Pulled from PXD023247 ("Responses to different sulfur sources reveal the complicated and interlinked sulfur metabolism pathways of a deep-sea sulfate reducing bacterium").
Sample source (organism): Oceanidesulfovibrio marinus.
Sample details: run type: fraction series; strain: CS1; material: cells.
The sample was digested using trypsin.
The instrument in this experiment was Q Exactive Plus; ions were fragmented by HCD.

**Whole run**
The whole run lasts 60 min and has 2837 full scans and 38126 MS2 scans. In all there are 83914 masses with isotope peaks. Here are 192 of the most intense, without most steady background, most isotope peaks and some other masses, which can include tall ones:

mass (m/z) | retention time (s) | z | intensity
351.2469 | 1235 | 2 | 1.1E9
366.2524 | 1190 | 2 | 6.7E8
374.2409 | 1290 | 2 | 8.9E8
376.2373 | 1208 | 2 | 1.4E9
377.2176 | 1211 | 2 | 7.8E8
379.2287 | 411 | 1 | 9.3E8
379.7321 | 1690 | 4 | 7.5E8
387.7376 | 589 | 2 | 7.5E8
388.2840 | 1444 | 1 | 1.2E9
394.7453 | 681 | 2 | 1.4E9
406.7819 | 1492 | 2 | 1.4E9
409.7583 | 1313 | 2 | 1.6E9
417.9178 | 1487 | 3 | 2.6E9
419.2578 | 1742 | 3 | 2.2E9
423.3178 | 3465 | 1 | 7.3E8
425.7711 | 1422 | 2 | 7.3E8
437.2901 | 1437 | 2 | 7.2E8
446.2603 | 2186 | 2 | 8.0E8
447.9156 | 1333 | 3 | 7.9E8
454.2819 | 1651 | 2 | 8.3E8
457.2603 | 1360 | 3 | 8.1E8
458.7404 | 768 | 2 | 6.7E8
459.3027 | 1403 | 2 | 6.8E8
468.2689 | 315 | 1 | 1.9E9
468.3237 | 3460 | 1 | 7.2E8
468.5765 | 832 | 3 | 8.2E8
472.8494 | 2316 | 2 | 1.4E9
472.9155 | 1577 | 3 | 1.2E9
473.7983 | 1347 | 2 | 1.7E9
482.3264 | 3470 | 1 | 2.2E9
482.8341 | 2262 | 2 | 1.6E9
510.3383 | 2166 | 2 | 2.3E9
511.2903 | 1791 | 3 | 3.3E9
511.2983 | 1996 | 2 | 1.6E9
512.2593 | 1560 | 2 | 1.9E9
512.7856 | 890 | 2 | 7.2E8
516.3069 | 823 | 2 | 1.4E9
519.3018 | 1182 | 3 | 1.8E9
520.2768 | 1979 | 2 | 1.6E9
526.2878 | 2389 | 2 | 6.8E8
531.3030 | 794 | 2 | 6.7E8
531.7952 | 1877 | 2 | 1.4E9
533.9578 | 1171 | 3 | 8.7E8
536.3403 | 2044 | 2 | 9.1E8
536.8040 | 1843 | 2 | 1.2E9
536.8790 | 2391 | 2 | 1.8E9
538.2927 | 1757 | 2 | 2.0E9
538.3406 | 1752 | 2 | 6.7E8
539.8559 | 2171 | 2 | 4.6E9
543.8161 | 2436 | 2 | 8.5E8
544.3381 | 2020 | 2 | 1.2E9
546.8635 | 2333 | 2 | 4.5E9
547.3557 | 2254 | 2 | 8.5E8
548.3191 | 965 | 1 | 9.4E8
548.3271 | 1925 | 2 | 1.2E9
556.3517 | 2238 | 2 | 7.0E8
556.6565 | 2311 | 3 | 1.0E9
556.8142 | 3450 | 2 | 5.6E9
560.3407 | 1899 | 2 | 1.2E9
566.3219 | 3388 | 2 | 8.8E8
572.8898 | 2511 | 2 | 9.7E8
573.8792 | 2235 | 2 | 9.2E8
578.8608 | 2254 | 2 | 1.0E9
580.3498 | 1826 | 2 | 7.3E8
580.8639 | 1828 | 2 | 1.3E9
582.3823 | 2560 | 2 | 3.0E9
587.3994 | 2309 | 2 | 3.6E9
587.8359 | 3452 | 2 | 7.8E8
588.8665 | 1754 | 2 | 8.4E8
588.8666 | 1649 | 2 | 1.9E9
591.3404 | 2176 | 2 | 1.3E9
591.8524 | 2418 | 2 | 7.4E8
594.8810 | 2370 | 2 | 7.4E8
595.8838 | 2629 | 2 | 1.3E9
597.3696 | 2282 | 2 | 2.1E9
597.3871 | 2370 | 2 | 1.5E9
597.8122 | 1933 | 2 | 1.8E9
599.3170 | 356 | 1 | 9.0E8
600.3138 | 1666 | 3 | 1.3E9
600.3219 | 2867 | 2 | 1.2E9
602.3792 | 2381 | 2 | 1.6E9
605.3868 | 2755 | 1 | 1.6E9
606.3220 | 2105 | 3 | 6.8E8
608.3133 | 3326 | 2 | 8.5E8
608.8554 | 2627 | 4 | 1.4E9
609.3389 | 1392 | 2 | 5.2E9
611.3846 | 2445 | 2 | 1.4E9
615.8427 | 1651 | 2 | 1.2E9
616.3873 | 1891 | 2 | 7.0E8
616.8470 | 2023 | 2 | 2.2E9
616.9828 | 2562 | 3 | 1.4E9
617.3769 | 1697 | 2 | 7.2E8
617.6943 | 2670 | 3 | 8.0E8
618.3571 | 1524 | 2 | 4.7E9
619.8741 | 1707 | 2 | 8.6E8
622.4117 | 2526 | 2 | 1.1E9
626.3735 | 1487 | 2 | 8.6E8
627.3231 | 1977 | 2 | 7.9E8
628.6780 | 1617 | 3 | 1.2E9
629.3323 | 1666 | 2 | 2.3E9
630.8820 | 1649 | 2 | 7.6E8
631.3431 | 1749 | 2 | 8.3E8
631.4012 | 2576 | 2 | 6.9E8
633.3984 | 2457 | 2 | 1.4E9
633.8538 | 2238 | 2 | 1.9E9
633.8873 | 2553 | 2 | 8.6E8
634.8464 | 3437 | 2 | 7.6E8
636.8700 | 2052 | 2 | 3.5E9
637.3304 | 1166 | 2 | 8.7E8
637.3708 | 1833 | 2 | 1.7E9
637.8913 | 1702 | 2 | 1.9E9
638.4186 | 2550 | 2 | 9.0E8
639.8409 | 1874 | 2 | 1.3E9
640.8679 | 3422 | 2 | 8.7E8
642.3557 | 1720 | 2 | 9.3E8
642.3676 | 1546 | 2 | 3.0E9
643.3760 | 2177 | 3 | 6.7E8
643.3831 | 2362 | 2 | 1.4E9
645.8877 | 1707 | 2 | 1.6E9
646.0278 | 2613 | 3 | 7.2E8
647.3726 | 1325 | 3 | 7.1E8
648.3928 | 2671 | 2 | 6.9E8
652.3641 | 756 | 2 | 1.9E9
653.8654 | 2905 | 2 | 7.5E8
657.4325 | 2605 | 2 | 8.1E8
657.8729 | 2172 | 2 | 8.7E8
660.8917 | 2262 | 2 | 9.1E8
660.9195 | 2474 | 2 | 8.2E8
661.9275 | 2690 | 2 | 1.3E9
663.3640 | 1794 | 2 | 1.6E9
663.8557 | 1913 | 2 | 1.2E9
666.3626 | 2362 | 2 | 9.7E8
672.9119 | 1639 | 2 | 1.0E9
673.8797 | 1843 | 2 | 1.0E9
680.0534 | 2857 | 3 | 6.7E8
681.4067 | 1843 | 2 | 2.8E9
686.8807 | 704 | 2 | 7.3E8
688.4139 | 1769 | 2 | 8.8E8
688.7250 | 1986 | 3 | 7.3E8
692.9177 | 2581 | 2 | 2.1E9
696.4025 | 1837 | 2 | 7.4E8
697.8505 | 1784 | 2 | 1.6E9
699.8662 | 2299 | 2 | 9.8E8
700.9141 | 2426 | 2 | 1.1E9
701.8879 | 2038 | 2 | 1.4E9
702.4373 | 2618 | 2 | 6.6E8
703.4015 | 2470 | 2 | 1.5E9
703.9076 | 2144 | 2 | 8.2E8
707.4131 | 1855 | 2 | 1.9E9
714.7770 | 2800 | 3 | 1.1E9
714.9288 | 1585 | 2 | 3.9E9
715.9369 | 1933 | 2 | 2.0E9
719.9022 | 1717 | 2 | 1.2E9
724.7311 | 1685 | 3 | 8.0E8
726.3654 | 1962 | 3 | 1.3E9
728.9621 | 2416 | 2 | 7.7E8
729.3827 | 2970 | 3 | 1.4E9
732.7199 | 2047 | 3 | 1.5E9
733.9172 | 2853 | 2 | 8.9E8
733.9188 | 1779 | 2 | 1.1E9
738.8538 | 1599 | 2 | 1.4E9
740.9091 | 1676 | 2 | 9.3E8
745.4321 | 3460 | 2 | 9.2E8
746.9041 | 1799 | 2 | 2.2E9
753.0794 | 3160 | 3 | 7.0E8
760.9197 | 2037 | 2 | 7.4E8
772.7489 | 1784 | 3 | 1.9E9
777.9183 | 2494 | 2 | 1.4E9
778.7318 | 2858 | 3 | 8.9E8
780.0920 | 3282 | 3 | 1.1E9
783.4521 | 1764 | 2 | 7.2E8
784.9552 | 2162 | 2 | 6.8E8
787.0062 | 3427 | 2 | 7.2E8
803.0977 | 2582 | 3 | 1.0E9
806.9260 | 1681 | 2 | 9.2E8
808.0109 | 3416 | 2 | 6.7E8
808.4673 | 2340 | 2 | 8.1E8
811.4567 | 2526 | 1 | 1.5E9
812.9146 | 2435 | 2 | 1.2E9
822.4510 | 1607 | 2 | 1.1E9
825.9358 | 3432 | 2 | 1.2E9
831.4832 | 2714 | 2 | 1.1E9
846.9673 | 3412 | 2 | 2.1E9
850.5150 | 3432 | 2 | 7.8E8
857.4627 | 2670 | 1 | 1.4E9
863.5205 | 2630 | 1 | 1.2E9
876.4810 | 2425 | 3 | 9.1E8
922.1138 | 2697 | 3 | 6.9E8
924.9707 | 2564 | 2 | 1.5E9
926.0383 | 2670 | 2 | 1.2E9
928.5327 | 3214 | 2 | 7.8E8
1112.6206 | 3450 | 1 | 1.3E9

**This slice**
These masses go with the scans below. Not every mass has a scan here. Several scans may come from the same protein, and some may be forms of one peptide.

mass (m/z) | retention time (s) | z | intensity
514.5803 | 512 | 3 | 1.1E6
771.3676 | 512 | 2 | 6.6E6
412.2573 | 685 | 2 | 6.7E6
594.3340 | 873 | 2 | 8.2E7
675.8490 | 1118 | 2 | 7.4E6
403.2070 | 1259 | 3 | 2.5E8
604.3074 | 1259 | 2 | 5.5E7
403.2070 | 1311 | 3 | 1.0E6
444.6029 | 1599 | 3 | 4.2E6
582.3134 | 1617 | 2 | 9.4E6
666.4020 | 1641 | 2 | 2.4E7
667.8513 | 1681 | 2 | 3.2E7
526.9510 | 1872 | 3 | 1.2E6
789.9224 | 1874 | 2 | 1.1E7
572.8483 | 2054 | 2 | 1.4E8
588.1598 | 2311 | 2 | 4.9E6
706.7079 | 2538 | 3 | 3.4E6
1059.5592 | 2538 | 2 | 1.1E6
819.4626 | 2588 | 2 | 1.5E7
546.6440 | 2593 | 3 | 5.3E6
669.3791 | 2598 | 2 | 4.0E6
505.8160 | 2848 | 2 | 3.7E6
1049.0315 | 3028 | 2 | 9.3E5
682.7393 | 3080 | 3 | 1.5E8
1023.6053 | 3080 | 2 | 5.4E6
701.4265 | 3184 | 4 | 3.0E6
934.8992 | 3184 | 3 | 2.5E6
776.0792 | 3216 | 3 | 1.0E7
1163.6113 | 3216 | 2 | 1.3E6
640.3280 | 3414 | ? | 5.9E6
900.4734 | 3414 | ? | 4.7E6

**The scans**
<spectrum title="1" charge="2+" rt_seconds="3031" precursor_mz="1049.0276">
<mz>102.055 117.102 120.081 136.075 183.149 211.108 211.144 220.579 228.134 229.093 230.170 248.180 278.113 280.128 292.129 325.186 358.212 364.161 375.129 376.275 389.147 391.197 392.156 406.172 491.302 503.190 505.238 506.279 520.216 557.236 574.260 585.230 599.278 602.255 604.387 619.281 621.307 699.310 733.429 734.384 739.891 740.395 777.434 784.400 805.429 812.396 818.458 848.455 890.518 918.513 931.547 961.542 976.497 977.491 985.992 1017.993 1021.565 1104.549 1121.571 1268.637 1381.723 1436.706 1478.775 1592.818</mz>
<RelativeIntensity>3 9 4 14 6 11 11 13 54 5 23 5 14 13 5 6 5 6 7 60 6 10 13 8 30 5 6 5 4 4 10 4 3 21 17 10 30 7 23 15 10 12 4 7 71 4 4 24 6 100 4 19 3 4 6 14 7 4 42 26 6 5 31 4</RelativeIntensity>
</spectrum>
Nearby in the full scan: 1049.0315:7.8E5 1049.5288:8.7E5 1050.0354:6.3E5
Match: VQYNNPLFC(+57.02)LDEIDK(+229.16) - 0.99
From: Lon protease (lon, A0ABX6NC79)
Identified fragments: 376.275 (y1); 491.302 (y2); 604.387 (y3); 733.429 (y4); 848.455 (y5); 961.542 (y6); 1121.571 (y7); 1268.637 (y8); 1381.723 (y9); 1478.775 (y10); 739.891 (y10 2+); 1592.818 (y11); 228.134 (b2); 391.197 (b3); 505.238 (b4); 619.281 (b5); 976.497 (b8); 1104.549 (y7-NH3); 211.108 (b2-NH3); 602.255 (b5-NH3); 699.310 (b6-NH3); 812.396 (b7-NH3); 183.149 (PL-CO internal); 211.144 (PL internal); 229.093 (NN internal); 278.113 (YN internal); 292.129 (QY internal); 325.186 (NPL internal); 358.212 (PLF internal); 389.147 (C(+57.02)LD internal); 392.156 (YNN internal); 406.172 (QYN internal); 520.216 (QYNN internal); 102.055 (imm. E); 120.081 (imm. F); 136.075 (imm. Y); 230.170 (tag ion); 740.395 (y10 2+ isotope); 977.491 (b8 isotope)

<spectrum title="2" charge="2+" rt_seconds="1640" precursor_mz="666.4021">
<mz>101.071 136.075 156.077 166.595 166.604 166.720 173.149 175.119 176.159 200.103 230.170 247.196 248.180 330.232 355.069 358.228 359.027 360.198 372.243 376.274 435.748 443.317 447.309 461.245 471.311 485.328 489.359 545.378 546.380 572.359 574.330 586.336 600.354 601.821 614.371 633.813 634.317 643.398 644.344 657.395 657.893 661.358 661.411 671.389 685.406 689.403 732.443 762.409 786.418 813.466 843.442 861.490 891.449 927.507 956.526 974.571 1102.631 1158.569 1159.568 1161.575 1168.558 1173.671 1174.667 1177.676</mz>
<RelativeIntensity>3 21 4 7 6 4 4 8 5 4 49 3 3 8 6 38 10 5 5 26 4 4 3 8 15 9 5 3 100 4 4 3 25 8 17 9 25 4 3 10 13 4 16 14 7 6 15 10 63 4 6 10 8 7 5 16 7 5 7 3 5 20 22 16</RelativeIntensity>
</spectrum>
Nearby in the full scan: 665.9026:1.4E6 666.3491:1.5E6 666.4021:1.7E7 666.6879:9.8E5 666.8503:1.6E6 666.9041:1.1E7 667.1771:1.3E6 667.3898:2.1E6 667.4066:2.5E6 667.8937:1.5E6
Match: (+229.16)-QLEAN(+0.98)GLK(+229.16) - 0.99
From: Lon protease (lon, A0ABX6NC79)
Identified fragments: 376.274 (y1); 489.359 (y2); 546.380 (y3); 661.411 (y4); 732.443 (y5); 861.490 (y6); 974.571 (y7); 358.228 (b1); 471.311 (b2); 600.354 (b3); 671.389 (b4); 786.418 (b5); 843.442 (b6); 956.526 (b7); 643.398 (y4-H2O); 330.232 (a1); 443.317 (a2); 572.359 (a3); 657.395 (precursor-H2O 2+); 657.893 (precursor-NH3 2+); 101.071 (imm. Q); 230.170 (tag ion)

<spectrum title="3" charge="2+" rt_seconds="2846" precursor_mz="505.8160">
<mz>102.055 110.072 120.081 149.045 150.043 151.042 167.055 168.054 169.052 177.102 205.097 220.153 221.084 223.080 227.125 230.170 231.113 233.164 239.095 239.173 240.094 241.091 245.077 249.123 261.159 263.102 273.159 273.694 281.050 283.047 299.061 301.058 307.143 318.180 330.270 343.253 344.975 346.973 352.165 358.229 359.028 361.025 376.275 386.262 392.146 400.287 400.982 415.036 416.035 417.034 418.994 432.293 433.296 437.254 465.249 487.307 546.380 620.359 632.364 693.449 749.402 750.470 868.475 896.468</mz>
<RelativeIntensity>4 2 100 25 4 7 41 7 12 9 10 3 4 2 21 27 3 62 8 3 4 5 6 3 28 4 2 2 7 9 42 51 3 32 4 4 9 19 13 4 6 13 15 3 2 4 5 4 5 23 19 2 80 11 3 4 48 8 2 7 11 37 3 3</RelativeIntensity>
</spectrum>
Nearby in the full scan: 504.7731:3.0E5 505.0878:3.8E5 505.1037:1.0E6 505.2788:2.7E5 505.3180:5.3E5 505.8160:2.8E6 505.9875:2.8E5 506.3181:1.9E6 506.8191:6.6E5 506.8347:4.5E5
Match: LFGFLGK(+229.16) - 0.95
From: Cell shape-determining protein MreB (mreB, A0A6P1ZIH9)
Identified fragments: 376.275 (y1); 433.296 (y2); 546.380 (y3); 693.449 (y4); 750.470 (y5); 261.159 (b2); 318.180 (b3); 465.249 (b4); 233.164 (a2); 437.254 (a4); 177.102 (FG-CO internal); 205.097 (FG internal); 352.165 (FGF internal); 120.081 (imm. F); 230.170 (tag ion)

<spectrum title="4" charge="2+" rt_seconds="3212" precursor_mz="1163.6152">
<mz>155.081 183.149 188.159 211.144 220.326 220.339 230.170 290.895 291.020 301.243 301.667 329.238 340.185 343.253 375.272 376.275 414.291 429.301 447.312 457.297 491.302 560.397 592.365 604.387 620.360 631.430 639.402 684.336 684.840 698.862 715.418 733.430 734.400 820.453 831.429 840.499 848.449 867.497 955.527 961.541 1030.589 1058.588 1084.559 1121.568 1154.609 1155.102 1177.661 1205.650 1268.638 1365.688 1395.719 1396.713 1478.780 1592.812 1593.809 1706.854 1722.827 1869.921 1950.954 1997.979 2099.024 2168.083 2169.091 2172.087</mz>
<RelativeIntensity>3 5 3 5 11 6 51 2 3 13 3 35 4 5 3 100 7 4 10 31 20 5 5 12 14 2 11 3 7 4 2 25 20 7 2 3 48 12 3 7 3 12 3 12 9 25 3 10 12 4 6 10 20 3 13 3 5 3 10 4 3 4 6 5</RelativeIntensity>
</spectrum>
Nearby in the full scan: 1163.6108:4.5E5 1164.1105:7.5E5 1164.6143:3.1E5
Compared with scan 1, the neutral mass is about 229.18 Da heavier. The peaks in common include that scan's y1, y2, y3, y4, y6, y7, y8 and y11. Moved by the same mass: that scan's b3 to 620.360, b4 to 734.400, b5 to 848.449, b8 to 1205.650.
Match: (+229.16)-VQYNNPLFC(+57.02)LDEIDK(+229.16) - 0.99
From: Lon protease (lon, A0ABX6NC79)
Identified fragments: 376.275 (y1); 491.302 (y2); 604.387 (y3); 733.430 (y4); 961.541 (y6); 1121.568 (y7); 1268.638 (y8); 1592.812 (y11); 1706.854 (y12); 1869.921 (y13); 1997.979 (y14); 329.238 (b1); 457.297 (b2); 620.360 (b3); 734.400 (b4); 848.449 (b5); 1058.588 (b7); 1205.650 (b8); 1365.688 (b9); 1478.780 (b10); 1593.809 (b11); 1722.827 (b12); 1950.954 (b14); 715.418 (y4-H2O); 831.429 (b5-NH3); 301.243 (a1); 429.301 (a2); 592.365 (a3); 820.453 (a5); 1030.589 (a7); 1177.661 (a8); 1154.609 (precursor-H2O 2+); 1155.102 (precursor-NH3 2+); 183.149 (PL-CO internal); 211.144 (PL internal); 230.170 (tag ion)

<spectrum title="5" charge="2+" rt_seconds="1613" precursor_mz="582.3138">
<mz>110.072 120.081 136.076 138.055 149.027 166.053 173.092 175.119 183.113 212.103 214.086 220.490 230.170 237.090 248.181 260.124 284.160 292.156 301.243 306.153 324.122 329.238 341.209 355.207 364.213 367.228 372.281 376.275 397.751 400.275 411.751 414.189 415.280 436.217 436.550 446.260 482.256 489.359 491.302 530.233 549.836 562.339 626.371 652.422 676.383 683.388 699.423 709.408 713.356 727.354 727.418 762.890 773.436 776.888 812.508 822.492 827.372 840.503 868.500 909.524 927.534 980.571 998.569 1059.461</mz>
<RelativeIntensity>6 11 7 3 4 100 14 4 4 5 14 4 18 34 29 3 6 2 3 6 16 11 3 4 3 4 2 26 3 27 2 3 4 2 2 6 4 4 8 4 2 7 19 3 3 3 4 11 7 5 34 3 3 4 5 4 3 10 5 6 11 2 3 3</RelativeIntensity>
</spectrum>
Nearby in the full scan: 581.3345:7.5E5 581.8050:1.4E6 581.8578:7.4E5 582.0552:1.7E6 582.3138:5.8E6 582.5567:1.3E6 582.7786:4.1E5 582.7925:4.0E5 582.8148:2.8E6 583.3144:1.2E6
Match: (+229.16)-VAPETISAM(+15.99) - 0.99
From: Lon protease (lon, A0ABX6NC79)
Identified fragments: 166.053 (y1); 237.090 (y2); 324.122 (y3); 329.238 (b1); 400.275 (b2); 626.371 (b4); 727.418 (b5); 840.503 (b6); 927.534 (b7); 998.569 (b8); 173.092 (y2-CH4SO); 260.124 (y3-CH4SO); 709.408 (b5-H2O); 822.492 (b6-H2O); 909.524 (b7-H2O); 301.243 (a1); 372.281 (a2); 699.423 (a5); 812.508 (a6); 230.170 (tag ion)

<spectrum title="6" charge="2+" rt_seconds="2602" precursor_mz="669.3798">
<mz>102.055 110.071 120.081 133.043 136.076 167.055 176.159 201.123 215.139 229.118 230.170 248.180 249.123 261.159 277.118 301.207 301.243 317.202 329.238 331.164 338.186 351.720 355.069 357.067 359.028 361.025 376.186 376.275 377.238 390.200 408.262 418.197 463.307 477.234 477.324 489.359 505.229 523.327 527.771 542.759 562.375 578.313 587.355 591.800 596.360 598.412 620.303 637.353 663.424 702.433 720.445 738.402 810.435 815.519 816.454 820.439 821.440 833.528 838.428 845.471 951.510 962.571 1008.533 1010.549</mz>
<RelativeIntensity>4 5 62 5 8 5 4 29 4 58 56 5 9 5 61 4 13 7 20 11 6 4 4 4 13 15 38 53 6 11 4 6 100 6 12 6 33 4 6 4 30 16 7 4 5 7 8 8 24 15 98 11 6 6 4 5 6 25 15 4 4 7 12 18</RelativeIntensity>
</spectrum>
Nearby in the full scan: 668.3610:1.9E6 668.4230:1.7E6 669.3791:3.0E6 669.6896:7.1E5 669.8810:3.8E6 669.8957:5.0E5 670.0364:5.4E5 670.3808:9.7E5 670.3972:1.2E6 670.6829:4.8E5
Match: DLFEIGTVSK(+229.16) - 0.99
From: Lon protease (lon, A0ABX6NC79)
Identified fragments: 376.275 (y1); 463.307 (y2); 562.375 (y3); 663.424 (y4); 720.445 (y5); 833.528 (y6); 962.571 (y7); 229.118 (b2); 376.186 (b3); 505.229 (b4); 702.433 (y5-H2O); 351.720 (y5-H2O 2+); 815.519 (y6-H2O); 408.262 (y6-H2O 2+); 201.123 (a2); 477.234 (a4); 249.123 (FE-CO internal); 261.159 (LF internal); 277.118 (FE internal); 390.200 (LFE internal); 102.055 (imm. E); 120.081 (imm. F); 230.170 (tag ion)

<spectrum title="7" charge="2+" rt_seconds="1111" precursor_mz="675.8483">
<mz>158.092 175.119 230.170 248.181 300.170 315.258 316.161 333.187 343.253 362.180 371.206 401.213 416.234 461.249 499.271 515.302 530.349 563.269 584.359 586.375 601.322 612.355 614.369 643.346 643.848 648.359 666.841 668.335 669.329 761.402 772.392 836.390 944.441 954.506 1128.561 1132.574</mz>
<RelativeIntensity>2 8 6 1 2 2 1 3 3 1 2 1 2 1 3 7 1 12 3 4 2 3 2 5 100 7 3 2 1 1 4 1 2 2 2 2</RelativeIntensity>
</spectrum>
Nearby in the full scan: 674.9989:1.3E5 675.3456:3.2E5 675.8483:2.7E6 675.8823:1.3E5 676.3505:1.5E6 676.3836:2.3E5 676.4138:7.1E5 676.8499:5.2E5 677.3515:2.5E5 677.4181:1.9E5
Match: (+229.16)-LGDVM(+15.99)QESAR - 0.99
From: Lon protease (lon, A0ABX6NC79)
Identified fragments: 175.119 (y1); 333.187 (y3); 836.390 (y7); 343.253 (b1); 515.302 (b3); 614.369 (b4); 761.402 (b5); 158.092 (y1-NH3); 316.161 (y3-NH3); 772.392 (y7-CH4SO); 944.441 (y9-CH4SO); 954.506 (b7-CH4SO); 315.258 (a1); 586.375 (a4); 643.848 (precursor-CH4SO 2+); 666.841 (precursor-H2O 2+); 230.170 (tag ion)

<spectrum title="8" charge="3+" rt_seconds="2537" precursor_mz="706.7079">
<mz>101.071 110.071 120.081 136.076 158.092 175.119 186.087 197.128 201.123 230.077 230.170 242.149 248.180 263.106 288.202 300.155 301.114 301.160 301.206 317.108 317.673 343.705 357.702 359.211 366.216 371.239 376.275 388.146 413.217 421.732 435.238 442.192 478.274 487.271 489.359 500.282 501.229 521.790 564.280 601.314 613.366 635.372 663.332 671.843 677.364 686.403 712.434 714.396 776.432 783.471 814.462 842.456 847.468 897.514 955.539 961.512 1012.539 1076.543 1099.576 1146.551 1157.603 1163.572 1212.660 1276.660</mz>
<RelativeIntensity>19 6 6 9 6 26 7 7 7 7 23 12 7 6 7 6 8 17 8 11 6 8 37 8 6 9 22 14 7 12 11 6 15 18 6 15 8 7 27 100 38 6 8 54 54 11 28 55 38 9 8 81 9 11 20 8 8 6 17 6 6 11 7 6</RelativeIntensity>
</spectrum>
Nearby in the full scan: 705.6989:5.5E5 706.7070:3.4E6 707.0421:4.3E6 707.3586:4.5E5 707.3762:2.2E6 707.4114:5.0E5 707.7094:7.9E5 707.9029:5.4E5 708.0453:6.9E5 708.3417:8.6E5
Match: (+229.16)-EQNLQLSDNAVLEM(+15.99)IR - 0.99
From: Lon protease (lon, A0ABX6NC79)
Identified fragments: 175.119 (y1); 288.202 (y2); 435.238 (y3); 564.280 (y4); 677.364 (y5); 776.432 (y6); 847.468 (y7); 961.512 (y8); 1076.543 (y9); 1163.572 (y10); 1276.660 (y11); 359.211 (b1); 487.271 (b2); 601.314 (b3); 714.396 (b4); 842.456 (b5); 955.539 (b6); 1157.603 (b8); 158.092 (y1-NH3); 371.239 (y3-CH4SO); 500.282 (y4-CH4SO); 613.366 (y5-CH4SO); 712.434 (y6-CH4SO); 783.471 (y7-CH4SO); 897.514 (y8-CH4SO); 1012.539 (y9-CH4SO); 1099.576 (y10-CH4SO); 1146.551 (y10-NH3); 1212.660 (y11-CH4SO); 686.403 (a4); 814.462 (a5); 186.087 (NA internal); 201.123 (LS internal); 230.077 (DN internal); 242.149 (LQ internal); 301.114 (DNA internal); 317.108 (SDN internal); 388.146 (SDNA internal); 101.071 (imm. Q); 230.170 (tag ion)

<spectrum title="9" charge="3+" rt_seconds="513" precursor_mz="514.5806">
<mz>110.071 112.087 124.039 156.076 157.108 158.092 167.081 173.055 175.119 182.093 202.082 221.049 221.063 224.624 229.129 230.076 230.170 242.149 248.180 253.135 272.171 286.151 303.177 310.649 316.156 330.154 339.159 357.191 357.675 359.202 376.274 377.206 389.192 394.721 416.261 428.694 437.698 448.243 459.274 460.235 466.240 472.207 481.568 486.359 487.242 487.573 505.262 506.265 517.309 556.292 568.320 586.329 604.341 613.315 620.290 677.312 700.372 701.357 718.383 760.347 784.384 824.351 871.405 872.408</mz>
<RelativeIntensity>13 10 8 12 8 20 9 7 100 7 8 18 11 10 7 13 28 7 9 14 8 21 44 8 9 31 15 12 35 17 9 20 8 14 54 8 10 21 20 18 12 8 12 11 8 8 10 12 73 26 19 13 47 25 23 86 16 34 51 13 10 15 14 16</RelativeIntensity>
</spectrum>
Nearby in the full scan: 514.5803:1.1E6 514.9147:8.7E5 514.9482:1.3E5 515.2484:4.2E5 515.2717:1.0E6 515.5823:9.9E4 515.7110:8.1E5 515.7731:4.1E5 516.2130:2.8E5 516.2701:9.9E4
Match: (+229.16)-M(+15.99)AGDGM(+15.99)NSTIQR - 0.99
From: Cell shape-determining protein MreB (mreB, A0A6P1ZIH9)
Identified fragments: 175.119 (y1); 303.177 (y2); 416.261 (y3); 517.309 (y4); 604.341 (y5); 718.383 (y6); 377.206 (b1); 448.243 (b2); 505.262 (b3); 620.290 (b4); 677.312 (b5); 824.351 (b6); 157.108 (y1-H2O); 158.092 (y1-NH3); 286.151 (y2-NH3); 586.329 (y5-H2O); 700.372 (y6-H2O); 701.357 (y6-NH3); 556.292 (b4-CH4SO); 613.315 (b5-CH4SO); 760.347 (b6-CH4SO); 173.055 (GD internal); 202.082 (NS internal); 230.076 (GDG internal); 242.149 (IQ internal); 112.087 (imm. R-NH3); 230.170 (tag ion)

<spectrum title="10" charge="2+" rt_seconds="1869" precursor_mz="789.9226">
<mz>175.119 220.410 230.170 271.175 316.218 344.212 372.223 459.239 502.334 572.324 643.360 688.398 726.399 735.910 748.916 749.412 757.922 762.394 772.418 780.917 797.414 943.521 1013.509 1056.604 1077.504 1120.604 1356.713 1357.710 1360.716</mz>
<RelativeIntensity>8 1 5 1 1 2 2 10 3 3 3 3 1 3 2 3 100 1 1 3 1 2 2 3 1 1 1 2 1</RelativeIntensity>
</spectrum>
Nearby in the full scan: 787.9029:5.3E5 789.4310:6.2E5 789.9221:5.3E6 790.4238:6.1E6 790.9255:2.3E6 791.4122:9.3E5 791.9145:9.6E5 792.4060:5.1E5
Match: (+229.16)-NDLAM(+15.99)TGEITLR - 0.99
From: Lon protease (lon, A0ABX6NC79)
Identified fragments: 175.119 (y1); 502.334 (y4); 688.398 (y6); 1120.604 (y10); 344.212 (b1); 459.239 (b2); 572.324 (b3); 643.360 (b4); 1077.504 (b8); 271.175 (y2-NH3); 372.223 (y3-NH3); 772.418 (y7-NH3); 943.521 (y9-CH4SO); 1056.604 (y10-CH4SO); 726.399 (b5-CH4SO); 1013.509 (b8-CH4SO); 316.218 (a1); 757.922 (precursor-CH4SO 2+); 780.917 (precursor-H2O 2+); 230.170 (tag ion)

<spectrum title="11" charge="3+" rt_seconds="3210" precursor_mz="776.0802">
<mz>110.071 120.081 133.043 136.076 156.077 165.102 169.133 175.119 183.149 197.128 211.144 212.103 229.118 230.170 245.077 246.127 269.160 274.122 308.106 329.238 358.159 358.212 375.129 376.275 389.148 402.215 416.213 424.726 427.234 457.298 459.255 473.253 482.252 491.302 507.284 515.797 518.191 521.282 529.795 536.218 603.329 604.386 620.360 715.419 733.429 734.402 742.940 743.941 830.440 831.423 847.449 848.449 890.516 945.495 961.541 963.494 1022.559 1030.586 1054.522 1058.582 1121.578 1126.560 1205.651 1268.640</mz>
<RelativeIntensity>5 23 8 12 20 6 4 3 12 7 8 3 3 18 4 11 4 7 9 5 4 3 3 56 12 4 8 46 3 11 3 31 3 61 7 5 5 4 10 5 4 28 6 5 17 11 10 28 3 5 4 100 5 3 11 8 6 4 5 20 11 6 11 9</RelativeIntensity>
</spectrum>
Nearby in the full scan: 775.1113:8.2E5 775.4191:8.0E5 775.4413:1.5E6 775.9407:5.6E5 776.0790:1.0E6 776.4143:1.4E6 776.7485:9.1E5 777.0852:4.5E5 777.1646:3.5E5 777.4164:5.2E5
Same neutral mass as scan 4, in a different charge state and at about the same time. Recurring here: that scan's b8, y1, y2, y3, y4, y6, y7 and y8.
Match: (+229.16)-VQYNNPLFC(+57.02)LDEIDK(+229.16) - 0.90; or (+229.16)-VQYNNPLFC(+57.02)DLEIDK(+229.16) - 0.10
These differ by one swap of neighbours.
From: Lon protease (lon, A0ABX6NC79)
Identified fragments (first sequence): 376.275 (y1); 491.302 (y2); 604.386 (y3); 733.429 (y4); 961.541 (y6); 1121.578 (y7); 1268.640 (y8); 329.238 (b1); 457.298 (b2); 620.360 (b3); 734.402 (b4); 848.449 (b5); 945.495 (b6); 1058.582 (b7); 1205.651 (b8); 715.419 (y4-H2O); 358.212 (y4-H2O 2+); 603.329 (b3-NH3); 830.440 (b5-H2O); 831.423 (b5-NH3); 1030.586 (a7); 183.149 (PL-CO internal); 211.144 (PL internal); 212.103 (NP internal); 229.118 (LD internal); 245.077 (DE internal); 246.127 (C(+57.02)L-CO internal); 274.122 (C(+57.02)L internal); 308.106 (FC(+57.02) internal); 358.159 (LDE internal); 389.148 (C(+57.02)LD internal); 518.191 (C(+57.02)LDE internal); 536.218 (FC(+57.02)LD internal); 120.081 (imm. F); 133.043 (imm. C(cam)); 136.076 (imm. Y); 230.170 (tag ion)

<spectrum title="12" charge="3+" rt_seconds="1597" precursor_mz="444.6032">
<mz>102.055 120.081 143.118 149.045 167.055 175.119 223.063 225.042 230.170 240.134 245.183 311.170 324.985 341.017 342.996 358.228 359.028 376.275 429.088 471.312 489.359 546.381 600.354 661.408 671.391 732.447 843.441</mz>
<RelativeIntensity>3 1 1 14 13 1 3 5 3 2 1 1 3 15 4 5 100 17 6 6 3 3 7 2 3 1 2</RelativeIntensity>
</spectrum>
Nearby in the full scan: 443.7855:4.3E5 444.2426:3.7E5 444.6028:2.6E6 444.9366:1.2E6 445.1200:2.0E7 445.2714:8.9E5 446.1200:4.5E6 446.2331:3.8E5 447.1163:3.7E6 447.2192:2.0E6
Same neutral mass as scan 2, at another charge. Shared peaks include scan 2's b3, b4, b6, y1, y2, y3, y4 and y5.
Match: (+229.16)-QLEAN(+0.98)GLK(+229.16) - 0.99
From: Lon protease (lon, A0ABX6NC79)
Identified fragments: 376.275 (y1); 489.359 (y2); 245.183 (y2 2+); 546.381 (y3); 661.408 (y4); 732.447 (y5); 358.228 (b1); 471.312 (b2); 600.354 (b3); 671.391 (b4); 843.441 (b6); 102.055 (imm. E); 230.170 (tag ion)

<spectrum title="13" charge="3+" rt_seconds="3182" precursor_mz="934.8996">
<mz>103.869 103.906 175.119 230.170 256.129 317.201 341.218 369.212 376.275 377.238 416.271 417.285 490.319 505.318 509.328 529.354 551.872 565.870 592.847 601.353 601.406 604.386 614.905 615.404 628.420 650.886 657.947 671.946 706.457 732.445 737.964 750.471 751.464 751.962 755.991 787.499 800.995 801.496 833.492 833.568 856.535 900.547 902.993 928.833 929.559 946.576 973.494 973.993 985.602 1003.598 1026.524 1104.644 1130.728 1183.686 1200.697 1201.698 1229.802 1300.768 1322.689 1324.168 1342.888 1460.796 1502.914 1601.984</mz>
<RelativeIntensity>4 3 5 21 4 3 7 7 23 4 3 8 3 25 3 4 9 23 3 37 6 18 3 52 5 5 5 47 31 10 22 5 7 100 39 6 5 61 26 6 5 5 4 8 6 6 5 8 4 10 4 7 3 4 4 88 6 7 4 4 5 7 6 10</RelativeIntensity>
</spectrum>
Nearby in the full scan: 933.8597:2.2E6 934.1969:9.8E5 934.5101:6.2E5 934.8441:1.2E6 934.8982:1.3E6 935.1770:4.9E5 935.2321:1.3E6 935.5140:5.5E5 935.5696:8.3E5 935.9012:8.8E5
Match: (+229.16)-FVK(+229.16)PSIVIC(+57.02)VPTGITQVEK(+229.16) - 0.99
From: Cell shape-determining protein MreB (mreB, A0A6P1ZIH9)
Identified fragments: 376.275 (y1); 505.318 (y2); 604.386 (y3); 732.445 (y4); 833.492 (y5); 946.576 (y6); 1003.598 (y7); 1104.644 (y8); 1201.698 (y9); 601.353 (y9 2+); 1300.768 (y10); 650.886 (y10 2+); 1460.796 (y11); 377.238 (b1); 833.568 (b3); 417.285 (b3 2+); 509.328 (b5 2+); 1130.728 (b6); 565.870 (b6 2+); 1229.802 (b7); 615.404 (b7 2+); 1342.888 (b8); 671.946 (b8 2+); 1502.914 (b9); 751.962 (b9 2+); 1601.984 (b10); 801.496 (b10 2+); 900.547 (b12 2+); 985.602 (b14 2+); 929.559 (y6-NH3); 1183.686 (y9-H2O); 256.129 (PTG internal); 369.212 (PTGI internal); 230.170 (tag ion)

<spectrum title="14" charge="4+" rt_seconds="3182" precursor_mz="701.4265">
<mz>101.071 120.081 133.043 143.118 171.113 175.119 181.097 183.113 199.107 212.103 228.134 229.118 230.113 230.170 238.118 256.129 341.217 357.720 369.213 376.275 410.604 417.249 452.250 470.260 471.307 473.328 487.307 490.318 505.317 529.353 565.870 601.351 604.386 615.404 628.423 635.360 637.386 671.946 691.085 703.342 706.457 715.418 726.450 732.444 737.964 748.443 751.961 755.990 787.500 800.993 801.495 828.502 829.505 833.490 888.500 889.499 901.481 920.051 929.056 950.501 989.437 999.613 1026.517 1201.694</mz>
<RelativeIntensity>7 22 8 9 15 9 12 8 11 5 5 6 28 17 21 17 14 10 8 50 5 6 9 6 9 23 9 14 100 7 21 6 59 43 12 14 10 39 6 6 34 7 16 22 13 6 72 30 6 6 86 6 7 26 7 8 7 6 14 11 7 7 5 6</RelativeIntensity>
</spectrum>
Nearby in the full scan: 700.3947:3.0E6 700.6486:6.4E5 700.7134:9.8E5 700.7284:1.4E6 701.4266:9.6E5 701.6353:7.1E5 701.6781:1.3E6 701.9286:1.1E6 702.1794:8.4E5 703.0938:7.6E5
Same neutral mass as scan 13, at another charge and at about the same time. The peaks in common include scan 13's b10 2+, y1, y2, y3, y4, y5, y9 and y9 2+.
Match: (+229.16)-FVK(+229.16)PSIVIC(+57.02)VPTGITQVEK(+229.16) - 0.99
From: Cell shape-determining protein MreB (mreB, A0A6P1ZIH9)
Identified fragments: 376.275 (y1); 505.317 (y2); 604.386 (y3); 732.444 (y4); 833.490 (y5); 417.249 (y5 2+); 1201.694 (y9); 601.351 (y9 2+); 565.870 (b6 2+); 615.404 (b7 2+); 671.946 (b8 2+); 751.961 (b9 2+); 801.495 (b10 2+); 929.056 (b13 2+); 487.307 (y2-H2O); 715.418 (y4-NH3); 357.720 (y4-H2O 2+); 920.051 (b13-H2O 2+); 143.118 (GI-CO internal); 171.113 (GI internal); 181.097 (PT-H2O internal); 199.107 (PT internal); 212.103 (TQ-H2O internal); 228.134 (QV internal); 229.118 (VE internal); 230.113 (TQ internal); 238.118 (PTG-H2O internal); 256.129 (PTG internal); 369.213 (PTGI internal); 470.260 (PTGIT internal); 101.071 (imm. Q); 120.081 (imm. F); 133.043 (imm. C(cam)); 230.170 (tag ion)

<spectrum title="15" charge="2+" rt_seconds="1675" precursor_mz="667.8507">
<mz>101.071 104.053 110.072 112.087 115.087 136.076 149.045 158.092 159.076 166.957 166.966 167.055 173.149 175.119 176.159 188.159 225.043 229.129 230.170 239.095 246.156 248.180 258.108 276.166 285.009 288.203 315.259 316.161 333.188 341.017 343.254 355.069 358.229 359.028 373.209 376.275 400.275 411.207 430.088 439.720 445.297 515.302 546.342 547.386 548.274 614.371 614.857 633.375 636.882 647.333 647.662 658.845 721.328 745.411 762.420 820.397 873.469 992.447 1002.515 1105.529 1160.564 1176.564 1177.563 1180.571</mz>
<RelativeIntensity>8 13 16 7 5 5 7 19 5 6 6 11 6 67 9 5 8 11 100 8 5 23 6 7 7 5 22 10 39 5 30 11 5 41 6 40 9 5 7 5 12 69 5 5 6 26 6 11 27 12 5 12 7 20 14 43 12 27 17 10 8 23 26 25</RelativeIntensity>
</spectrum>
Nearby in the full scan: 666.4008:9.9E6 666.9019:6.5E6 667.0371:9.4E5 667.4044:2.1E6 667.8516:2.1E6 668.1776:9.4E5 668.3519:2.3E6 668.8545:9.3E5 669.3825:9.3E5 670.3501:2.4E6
Against scan 7, this peptide measures about 16.00 Da lighter. The peaks in common include that scan's b1, b3, b4, y1 and y3. Moved by the same mass: that scan's b5 to 745.411, y7 to 820.397.
Match: (+229.16)-LGDVMQESAR - 0.99
From: Lon protease (lon, A0ABX6NC79)
Identified fragments: 175.119 (y1); 246.156 (y2); 333.188 (y3); 721.328 (y6); 820.397 (y7); 992.447 (y9); 343.254 (b1); 400.275 (b2); 515.302 (b3); 614.371 (b4); 745.411 (b5); 873.469 (b6); 1002.515 (b7); 158.092 (y1-NH3); 229.129 (y2-NH3); 316.161 (y3-NH3); 315.259 (a1); 658.845 (precursor-H2O 2+); 159.076 (SA internal); 258.108 (QE internal); 101.071 (imm. Q); 104.053 (imm. M); 112.087 (imm. R-NH3); 230.170 (tag ion)

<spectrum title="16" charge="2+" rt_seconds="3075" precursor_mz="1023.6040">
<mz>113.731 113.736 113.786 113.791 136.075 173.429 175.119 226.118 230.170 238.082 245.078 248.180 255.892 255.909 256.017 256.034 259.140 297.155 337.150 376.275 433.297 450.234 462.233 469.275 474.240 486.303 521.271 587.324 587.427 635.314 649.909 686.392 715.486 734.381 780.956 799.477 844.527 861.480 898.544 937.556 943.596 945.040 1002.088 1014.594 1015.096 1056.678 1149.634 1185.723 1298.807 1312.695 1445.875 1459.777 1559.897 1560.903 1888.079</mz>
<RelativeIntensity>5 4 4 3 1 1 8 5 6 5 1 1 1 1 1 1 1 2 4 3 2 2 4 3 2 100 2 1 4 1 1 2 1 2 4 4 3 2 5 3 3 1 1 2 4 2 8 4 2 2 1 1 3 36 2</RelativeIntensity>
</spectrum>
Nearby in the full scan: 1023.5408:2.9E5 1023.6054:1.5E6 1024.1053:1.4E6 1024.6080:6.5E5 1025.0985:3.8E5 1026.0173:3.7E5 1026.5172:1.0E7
Match: (+229.16)-K(+229.16)QEVLEIFDPLTR - 0.99
From: Lon protease (lon, A0ABX6NC79)
Identified fragments: 175.119 (y1); 486.303 (y4); 861.480 (y7); 1459.777 (y12); 587.427 (b1); 715.486 (b2); 844.527 (b3); 943.596 (b4); 1056.678 (b5); 1185.723 (b6); 1298.807 (b7); 649.909 (b7 2+); 1445.875 (b8); 1560.903 (b9); 780.956 (b9 2+); 259.140 (y2-NH3); 469.275 (y4-NH3); 1014.594 (precursor-H2O 2+); 1015.096 (precursor-NH3 2+); 230.170 (tag ion)

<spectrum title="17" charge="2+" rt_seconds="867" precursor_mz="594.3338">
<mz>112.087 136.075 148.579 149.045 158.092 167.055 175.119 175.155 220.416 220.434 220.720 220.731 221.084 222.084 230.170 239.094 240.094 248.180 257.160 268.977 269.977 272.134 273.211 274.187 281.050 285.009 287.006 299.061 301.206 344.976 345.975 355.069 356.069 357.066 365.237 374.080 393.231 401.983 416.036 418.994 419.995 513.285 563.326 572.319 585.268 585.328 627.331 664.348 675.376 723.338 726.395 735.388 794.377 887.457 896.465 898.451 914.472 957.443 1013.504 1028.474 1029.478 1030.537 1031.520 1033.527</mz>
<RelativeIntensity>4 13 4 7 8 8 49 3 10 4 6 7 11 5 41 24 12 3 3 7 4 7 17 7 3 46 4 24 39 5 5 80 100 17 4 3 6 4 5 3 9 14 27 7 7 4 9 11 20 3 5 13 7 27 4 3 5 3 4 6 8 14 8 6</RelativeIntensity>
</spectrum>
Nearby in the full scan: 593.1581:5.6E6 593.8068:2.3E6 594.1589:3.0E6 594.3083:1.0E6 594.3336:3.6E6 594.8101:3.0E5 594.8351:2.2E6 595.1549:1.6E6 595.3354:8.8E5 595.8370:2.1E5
Match: (+229.16)-APDNVSTVR - 0.99
From: Cell shape-determining protein MreB (mreB, A0A6P1ZIH9)
Identified fragments: 175.119 (y1); 274.187 (y2); 675.376 (y6); 887.457 (y8); 301.206 (b1); 513.285 (b3); 627.331 (b4); 726.395 (b5); 914.472 (b7); 158.092 (y1-NH3); 257.160 (y2-NH3); 896.465 (b7-H2O); 273.211 (a1); 585.328 (precursor-H2O 2+); 112.087 (imm. R-NH3); 230.170 (tag ion)

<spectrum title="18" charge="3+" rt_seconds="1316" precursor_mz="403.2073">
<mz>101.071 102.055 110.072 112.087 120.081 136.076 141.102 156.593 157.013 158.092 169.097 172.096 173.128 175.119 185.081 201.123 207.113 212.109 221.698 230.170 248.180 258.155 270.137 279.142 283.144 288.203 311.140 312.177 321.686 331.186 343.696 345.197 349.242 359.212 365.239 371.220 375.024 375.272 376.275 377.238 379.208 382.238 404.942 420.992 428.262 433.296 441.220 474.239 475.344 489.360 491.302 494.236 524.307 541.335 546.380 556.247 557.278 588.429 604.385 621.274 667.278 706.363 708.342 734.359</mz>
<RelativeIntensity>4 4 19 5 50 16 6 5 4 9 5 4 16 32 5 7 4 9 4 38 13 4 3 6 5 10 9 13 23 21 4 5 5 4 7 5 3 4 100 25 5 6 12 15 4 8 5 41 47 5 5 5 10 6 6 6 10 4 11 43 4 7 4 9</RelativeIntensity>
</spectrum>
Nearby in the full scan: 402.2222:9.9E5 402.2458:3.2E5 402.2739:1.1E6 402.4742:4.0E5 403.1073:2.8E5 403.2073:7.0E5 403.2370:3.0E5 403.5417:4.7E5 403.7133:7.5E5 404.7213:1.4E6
Match: (+229.16)-FFQDEHR - 0.99
From: Cell shape-determining protein MreB (mreB, A0A6P1ZIH9)
Identified fragments: 175.119 (y1); 312.177 (y2); 156.593 (y2 2+); 441.220 (y3); 556.247 (y4); 377.238 (b1); 524.307 (b2); 158.092 (y1-NH3); 212.109 (y3-H2O 2+); 667.278 (y5-NH3); 349.242 (a1); 101.071 (imm. Q); 102.055 (imm. E); 110.072 (imm. H); 112.087 (imm. R-NH3); 120.081 (imm. F); 230.170 (tag ion)

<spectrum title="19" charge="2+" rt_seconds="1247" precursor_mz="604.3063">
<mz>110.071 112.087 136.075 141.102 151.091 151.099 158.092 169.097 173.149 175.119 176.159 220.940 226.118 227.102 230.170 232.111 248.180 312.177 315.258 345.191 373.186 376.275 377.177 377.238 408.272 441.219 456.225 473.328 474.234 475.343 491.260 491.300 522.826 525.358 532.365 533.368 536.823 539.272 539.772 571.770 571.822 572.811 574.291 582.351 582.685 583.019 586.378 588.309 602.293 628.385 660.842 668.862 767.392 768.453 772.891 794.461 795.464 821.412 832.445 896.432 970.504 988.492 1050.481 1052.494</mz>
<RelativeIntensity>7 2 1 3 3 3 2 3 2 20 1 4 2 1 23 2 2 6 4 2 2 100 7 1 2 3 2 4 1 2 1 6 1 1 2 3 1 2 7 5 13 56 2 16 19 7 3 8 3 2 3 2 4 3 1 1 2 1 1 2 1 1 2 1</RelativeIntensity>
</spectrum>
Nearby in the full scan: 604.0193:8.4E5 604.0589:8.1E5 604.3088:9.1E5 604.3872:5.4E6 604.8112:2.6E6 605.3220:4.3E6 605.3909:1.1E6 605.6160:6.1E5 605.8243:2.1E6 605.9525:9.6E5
Same neutral mass as scan 18, in a different charge state. Shared peaks include that scan's b1, y1, y2 and y3.
Match: (+229.16)-FFQDEHR - 0.90
From: Cell shape-determining protein MreB (mreB, A0A6P1ZIH9)
Identified fragments: 175.119 (y1); 312.177 (y2); 441.219 (y3); 377.238 (b1); 767.392 (b4); 896.432 (b5); 158.092 (y1-NH3); 110.071 (imm. H); 112.087 (imm. R-NH3); 230.170 (tag ion)

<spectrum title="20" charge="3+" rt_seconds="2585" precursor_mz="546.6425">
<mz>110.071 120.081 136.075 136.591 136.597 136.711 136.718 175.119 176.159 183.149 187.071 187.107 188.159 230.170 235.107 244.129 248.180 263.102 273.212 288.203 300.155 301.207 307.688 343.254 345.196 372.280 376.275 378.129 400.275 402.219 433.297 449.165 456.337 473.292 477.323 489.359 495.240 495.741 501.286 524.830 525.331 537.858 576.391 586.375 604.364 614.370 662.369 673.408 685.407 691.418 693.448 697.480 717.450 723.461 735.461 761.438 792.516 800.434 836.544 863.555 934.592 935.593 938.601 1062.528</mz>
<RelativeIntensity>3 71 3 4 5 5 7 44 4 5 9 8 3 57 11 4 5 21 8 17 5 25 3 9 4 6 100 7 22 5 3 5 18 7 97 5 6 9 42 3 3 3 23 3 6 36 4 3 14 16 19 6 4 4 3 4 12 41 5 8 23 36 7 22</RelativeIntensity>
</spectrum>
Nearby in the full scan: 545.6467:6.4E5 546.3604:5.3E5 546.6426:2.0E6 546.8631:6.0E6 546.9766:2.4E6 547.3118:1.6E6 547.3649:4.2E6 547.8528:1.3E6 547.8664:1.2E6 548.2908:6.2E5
Match: (+229.16)-DGVIADFDVTK(+229.16) - 0.99
From: Cell shape-determining protein MreB (mreB, A0A6P1ZIH9)
Identified fragments: 376.275 (y1); 477.323 (y2); 576.391 (y3); 691.418 (y4); 345.196 (b1); 402.219 (b2); 501.286 (b3); 614.370 (b4); 685.407 (b5); 800.434 (b6); 1062.528 (b8); 673.408 (y4-H2O); 473.292 (a3); 586.375 (a4); 187.071 (AD internal); 235.107 (DF-CO internal); 263.102 (DF internal); 300.155 (IAD internal); 378.129 (DFD internal); 449.165 (ADFD internal); 120.081 (imm. F); 230.170 (tag ion)

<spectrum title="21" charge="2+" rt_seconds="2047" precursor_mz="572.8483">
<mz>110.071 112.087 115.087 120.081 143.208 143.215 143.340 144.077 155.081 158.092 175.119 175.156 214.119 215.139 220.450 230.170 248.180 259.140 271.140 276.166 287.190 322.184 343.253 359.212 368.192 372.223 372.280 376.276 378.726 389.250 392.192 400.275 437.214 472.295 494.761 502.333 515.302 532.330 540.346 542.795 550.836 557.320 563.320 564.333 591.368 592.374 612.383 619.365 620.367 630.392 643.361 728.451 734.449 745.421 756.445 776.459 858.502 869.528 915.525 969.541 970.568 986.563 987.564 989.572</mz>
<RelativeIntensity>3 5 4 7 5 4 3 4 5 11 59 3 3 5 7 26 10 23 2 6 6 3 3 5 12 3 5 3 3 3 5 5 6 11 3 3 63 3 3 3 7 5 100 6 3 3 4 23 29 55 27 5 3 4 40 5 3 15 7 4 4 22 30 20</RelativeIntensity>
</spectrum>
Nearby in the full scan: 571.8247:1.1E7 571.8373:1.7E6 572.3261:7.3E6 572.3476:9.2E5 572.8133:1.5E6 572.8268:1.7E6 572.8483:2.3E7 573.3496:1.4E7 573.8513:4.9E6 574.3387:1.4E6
Match: (+229.16)-GLDQLITR - 0.99
From: Cell shape-determining protein MreB (mreB, A0A6P1ZIH9)
Identified fragments: 175.119 (y1); 276.166 (y2); 389.250 (y3); 502.333 (y4); 630.392 (y5); 745.421 (y6); 858.502 (y7); 287.190 (b1); 400.275 (b2); 515.302 (b3); 643.361 (b4); 756.445 (b5); 869.528 (b6); 970.568 (b7); 158.092 (y1-NH3); 259.140 (y2-NH3); 372.223 (y3-NH3); 612.383 (y5-H2O); 372.280 (a2); 728.451 (a5); 564.333 (precursor-NH3 2+); 215.139 (IT internal); 112.087 (imm. R-NH3); 230.170 (tag ion)

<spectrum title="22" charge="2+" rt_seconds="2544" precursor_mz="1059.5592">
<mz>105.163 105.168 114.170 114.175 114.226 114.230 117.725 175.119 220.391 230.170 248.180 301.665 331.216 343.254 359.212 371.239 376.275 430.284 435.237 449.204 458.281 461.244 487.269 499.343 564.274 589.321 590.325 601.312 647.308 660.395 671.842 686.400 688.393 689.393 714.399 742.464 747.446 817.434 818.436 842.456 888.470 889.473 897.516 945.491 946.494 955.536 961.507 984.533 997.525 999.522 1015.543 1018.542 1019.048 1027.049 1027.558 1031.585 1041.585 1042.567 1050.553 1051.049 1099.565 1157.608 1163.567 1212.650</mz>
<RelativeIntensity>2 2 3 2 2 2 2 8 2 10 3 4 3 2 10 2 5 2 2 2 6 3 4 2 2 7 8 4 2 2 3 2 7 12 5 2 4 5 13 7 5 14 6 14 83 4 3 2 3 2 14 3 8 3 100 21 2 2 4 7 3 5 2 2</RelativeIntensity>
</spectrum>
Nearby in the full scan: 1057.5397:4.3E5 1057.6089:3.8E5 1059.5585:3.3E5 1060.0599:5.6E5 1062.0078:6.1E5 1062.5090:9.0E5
The same neutral mass as scan 8, at another charge and at about the same time. Shared peaks include scan 8's b5, b6, b8, y1, y3, y4, y8 and y10.
Match: (+229.16)-EQNLQLSDNAVLEM(+15.99)IR - 0.90
From: Lon protease (lon, A0ABX6NC79)
Identified fragments: 175.119 (y1); 435.237 (y3); 564.274 (y4); 961.507 (y8); 1163.567 (y10); 359.212 (b1); 487.269 (b2); 601.312 (b3); 714.399 (b4); 842.456 (b5); 955.536 (b6); 1042.567 (b7); 1157.608 (b8); 371.239 (y3-CH4SO); 897.516 (y8-CH4SO); 1099.565 (y10-CH4SO); 1212.650 (y11-CH4SO); 331.216 (a1); 686.400 (a4); 1027.558 (precursor-CH4SO 2+); 1050.553 (precursor-H2O 2+); 1051.049 (precursor-NH3 2+); 230.170 (tag ion)

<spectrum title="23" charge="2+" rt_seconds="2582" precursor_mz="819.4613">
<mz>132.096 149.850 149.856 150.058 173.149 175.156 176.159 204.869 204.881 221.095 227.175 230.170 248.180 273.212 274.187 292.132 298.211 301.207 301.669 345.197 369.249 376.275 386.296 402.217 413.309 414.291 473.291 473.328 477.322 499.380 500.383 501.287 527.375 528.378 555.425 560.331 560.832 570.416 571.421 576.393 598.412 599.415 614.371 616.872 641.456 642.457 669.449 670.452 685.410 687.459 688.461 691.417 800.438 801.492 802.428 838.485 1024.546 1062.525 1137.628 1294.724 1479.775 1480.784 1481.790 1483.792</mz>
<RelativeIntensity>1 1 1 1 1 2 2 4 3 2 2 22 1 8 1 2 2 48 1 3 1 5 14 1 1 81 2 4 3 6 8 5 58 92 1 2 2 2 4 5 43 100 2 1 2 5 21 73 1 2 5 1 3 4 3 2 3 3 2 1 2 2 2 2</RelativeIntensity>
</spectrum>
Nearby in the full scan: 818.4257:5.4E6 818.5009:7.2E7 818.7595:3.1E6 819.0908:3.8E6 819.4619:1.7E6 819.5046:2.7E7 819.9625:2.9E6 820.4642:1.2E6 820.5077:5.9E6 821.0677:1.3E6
Same neutral mass as scan 20, at another charge and at about the same time. Recurring here: scan 20's b4, b5, b6, b8, y1, y2, y3 and y4.
Match: (+229.16)-DGVIADFDVTK(+229.16) - 0.90
From: Cell shape-determining protein MreB (mreB, A0A6P1ZIH9)
Identified fragments: 376.275 (y1); 477.322 (y2); 576.393 (y3); 691.417 (y4); 838.485 (y5); 1024.546 (y7); 1137.628 (y8); 345.197 (b1); 402.217 (b2); 501.287 (b3); 614.371 (b4); 685.410 (b5); 800.438 (b6); 1062.525 (b8); 473.291 (a3); 230.170 (tag ion)

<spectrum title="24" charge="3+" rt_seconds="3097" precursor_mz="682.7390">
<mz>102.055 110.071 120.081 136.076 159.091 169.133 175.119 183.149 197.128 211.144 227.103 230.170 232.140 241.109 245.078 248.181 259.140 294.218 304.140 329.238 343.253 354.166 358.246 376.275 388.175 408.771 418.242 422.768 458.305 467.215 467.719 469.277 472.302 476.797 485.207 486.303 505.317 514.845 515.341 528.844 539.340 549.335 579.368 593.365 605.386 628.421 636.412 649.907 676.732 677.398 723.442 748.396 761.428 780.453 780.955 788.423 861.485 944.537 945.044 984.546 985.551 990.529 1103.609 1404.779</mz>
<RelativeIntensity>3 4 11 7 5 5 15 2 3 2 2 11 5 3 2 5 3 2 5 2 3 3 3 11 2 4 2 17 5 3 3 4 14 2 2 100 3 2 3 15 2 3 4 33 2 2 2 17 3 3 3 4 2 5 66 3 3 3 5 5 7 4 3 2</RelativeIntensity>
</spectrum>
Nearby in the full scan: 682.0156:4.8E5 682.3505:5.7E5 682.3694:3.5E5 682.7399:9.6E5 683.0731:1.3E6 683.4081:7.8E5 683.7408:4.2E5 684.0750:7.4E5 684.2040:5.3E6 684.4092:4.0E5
Same neutral mass as scan 16, at another charge and at about the same time. The peaks in common include that scan's b7 2+, b9 2+, y1, y4 and y7.
Match: (+229.16)-K(+229.16)QEVLEIFDPLTR - 0.99
From: Lon protease (lon, A0ABX6NC79)
Identified fragments: 175.119 (y1); 486.303 (y4); 748.396 (y6); 861.485 (y7); 990.529 (y8); 1103.609 (y9); 294.218 (b1 2+); 358.246 (b2 2+); 422.768 (b3 2+); 472.302 (b4 2+); 528.844 (b5 2+); 593.365 (b6 2+); 649.907 (b7 2+); 723.442 (b8 2+); 780.955 (b9 2+); 259.140 (y2-NH3); 469.277 (y4-NH3); 676.732 (precursor-H2O 3+); 183.149 (PL-CO internal); 211.144 (PL internal); 102.055 (imm. E); 120.081 (imm. F); 230.170 (tag ion)

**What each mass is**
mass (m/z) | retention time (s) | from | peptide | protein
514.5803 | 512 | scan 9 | (+229.16)-M(+15.99)AGDGM(+15.99)NSTIQR | mreB
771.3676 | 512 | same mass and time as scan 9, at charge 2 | (+229.16)-M(+15.99)AGDGM(+15.99)NSTIQR | mreB
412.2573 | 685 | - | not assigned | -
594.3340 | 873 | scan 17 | (+229.16)-APDNVSTVR | mreB
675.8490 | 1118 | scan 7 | (+229.16)-LGDVM(+15.99)QESAR | lon
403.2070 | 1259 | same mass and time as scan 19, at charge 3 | (+229.16)-FFQDEHR | mreB
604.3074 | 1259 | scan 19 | (+229.16)-FFQDEHR | mreB
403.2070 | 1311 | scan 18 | (+229.16)-FFQDEHR | mreB
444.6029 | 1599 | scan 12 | (+229.16)-QLEAN(+0.98)GLK(+229.16) | lon
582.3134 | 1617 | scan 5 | (+229.16)-VAPETISAM(+15.99) | lon
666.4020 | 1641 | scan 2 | (+229.16)-QLEAN(+0.98)GLK(+229.16) | lon
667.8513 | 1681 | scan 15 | (+229.16)-LGDVMQESAR | lon
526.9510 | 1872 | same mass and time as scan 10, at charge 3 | (+229.16)-NDLAM(+15.99)TGEITLR | lon
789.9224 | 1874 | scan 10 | (+229.16)-NDLAM(+15.99)TGEITLR | lon
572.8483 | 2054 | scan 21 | (+229.16)-GLDQLITR | mreB
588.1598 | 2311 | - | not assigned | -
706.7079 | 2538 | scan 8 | (+229.16)-EQNLQLSDNAVLEM(+15.99)IR | lon
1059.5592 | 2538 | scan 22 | (+229.16)-EQNLQLSDNAVLEM(+15.99)IR | lon
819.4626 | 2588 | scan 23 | (+229.16)-DGVIADFDVTK(+229.16) | mreB
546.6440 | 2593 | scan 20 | (+229.16)-DGVIADFDVTK(+229.16) | mreB
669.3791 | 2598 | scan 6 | DLFEIGTVSK(+229.16) | lon
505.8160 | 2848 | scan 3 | LFGFLGK(+229.16) | mreB
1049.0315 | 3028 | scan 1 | VQYNNPLFC(+57.02)LDEIDK(+229.16) | lon
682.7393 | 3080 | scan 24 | (+229.16)-K(+229.16)QEVLEIFDPLTR | lon
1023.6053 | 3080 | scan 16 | (+229.16)-K(+229.16)QEVLEIFDPLTR | lon
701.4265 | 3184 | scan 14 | (+229.16)-FVK(+229.16)PSIVIC(+57.02)VPTGITQVEK(+229.16) | mreB
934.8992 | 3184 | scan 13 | (+229.16)-FVK(+229.16)PSIVIC(+57.02)VPTGITQVEK(+229.16) | mreB
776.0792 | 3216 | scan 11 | (+229.16)-VQYNNPLFC(+57.02)LDEIDK(+229.16) | lon
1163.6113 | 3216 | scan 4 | (+229.16)-VQYNNPLFC(+57.02)LDEIDK(+229.16) | lon
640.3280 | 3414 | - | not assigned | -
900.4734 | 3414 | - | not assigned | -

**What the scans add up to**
- Scans 1, 2, 4, 5, 6, 7, 8, 10, 11, 12, 15, 16, 22 and 24: 8 peptides of Lon protease (lon, A0ABX6NC79). These scans cover residues 75-84, 160-168, 192-204, 425-439, 523-546, 644-653 and 713-724 of its 822 residues.
- Scans 3, 9, 13, 14, 17, 18, 19, 20, 21 and 23: 7 peptides of Cell shape-determining protein MreB (mreB, A0A6P1ZIH9). These scans cover residues 6-12, 63-71, 75-85, 101-119, 185-203 and 298-305 of its 341 residues.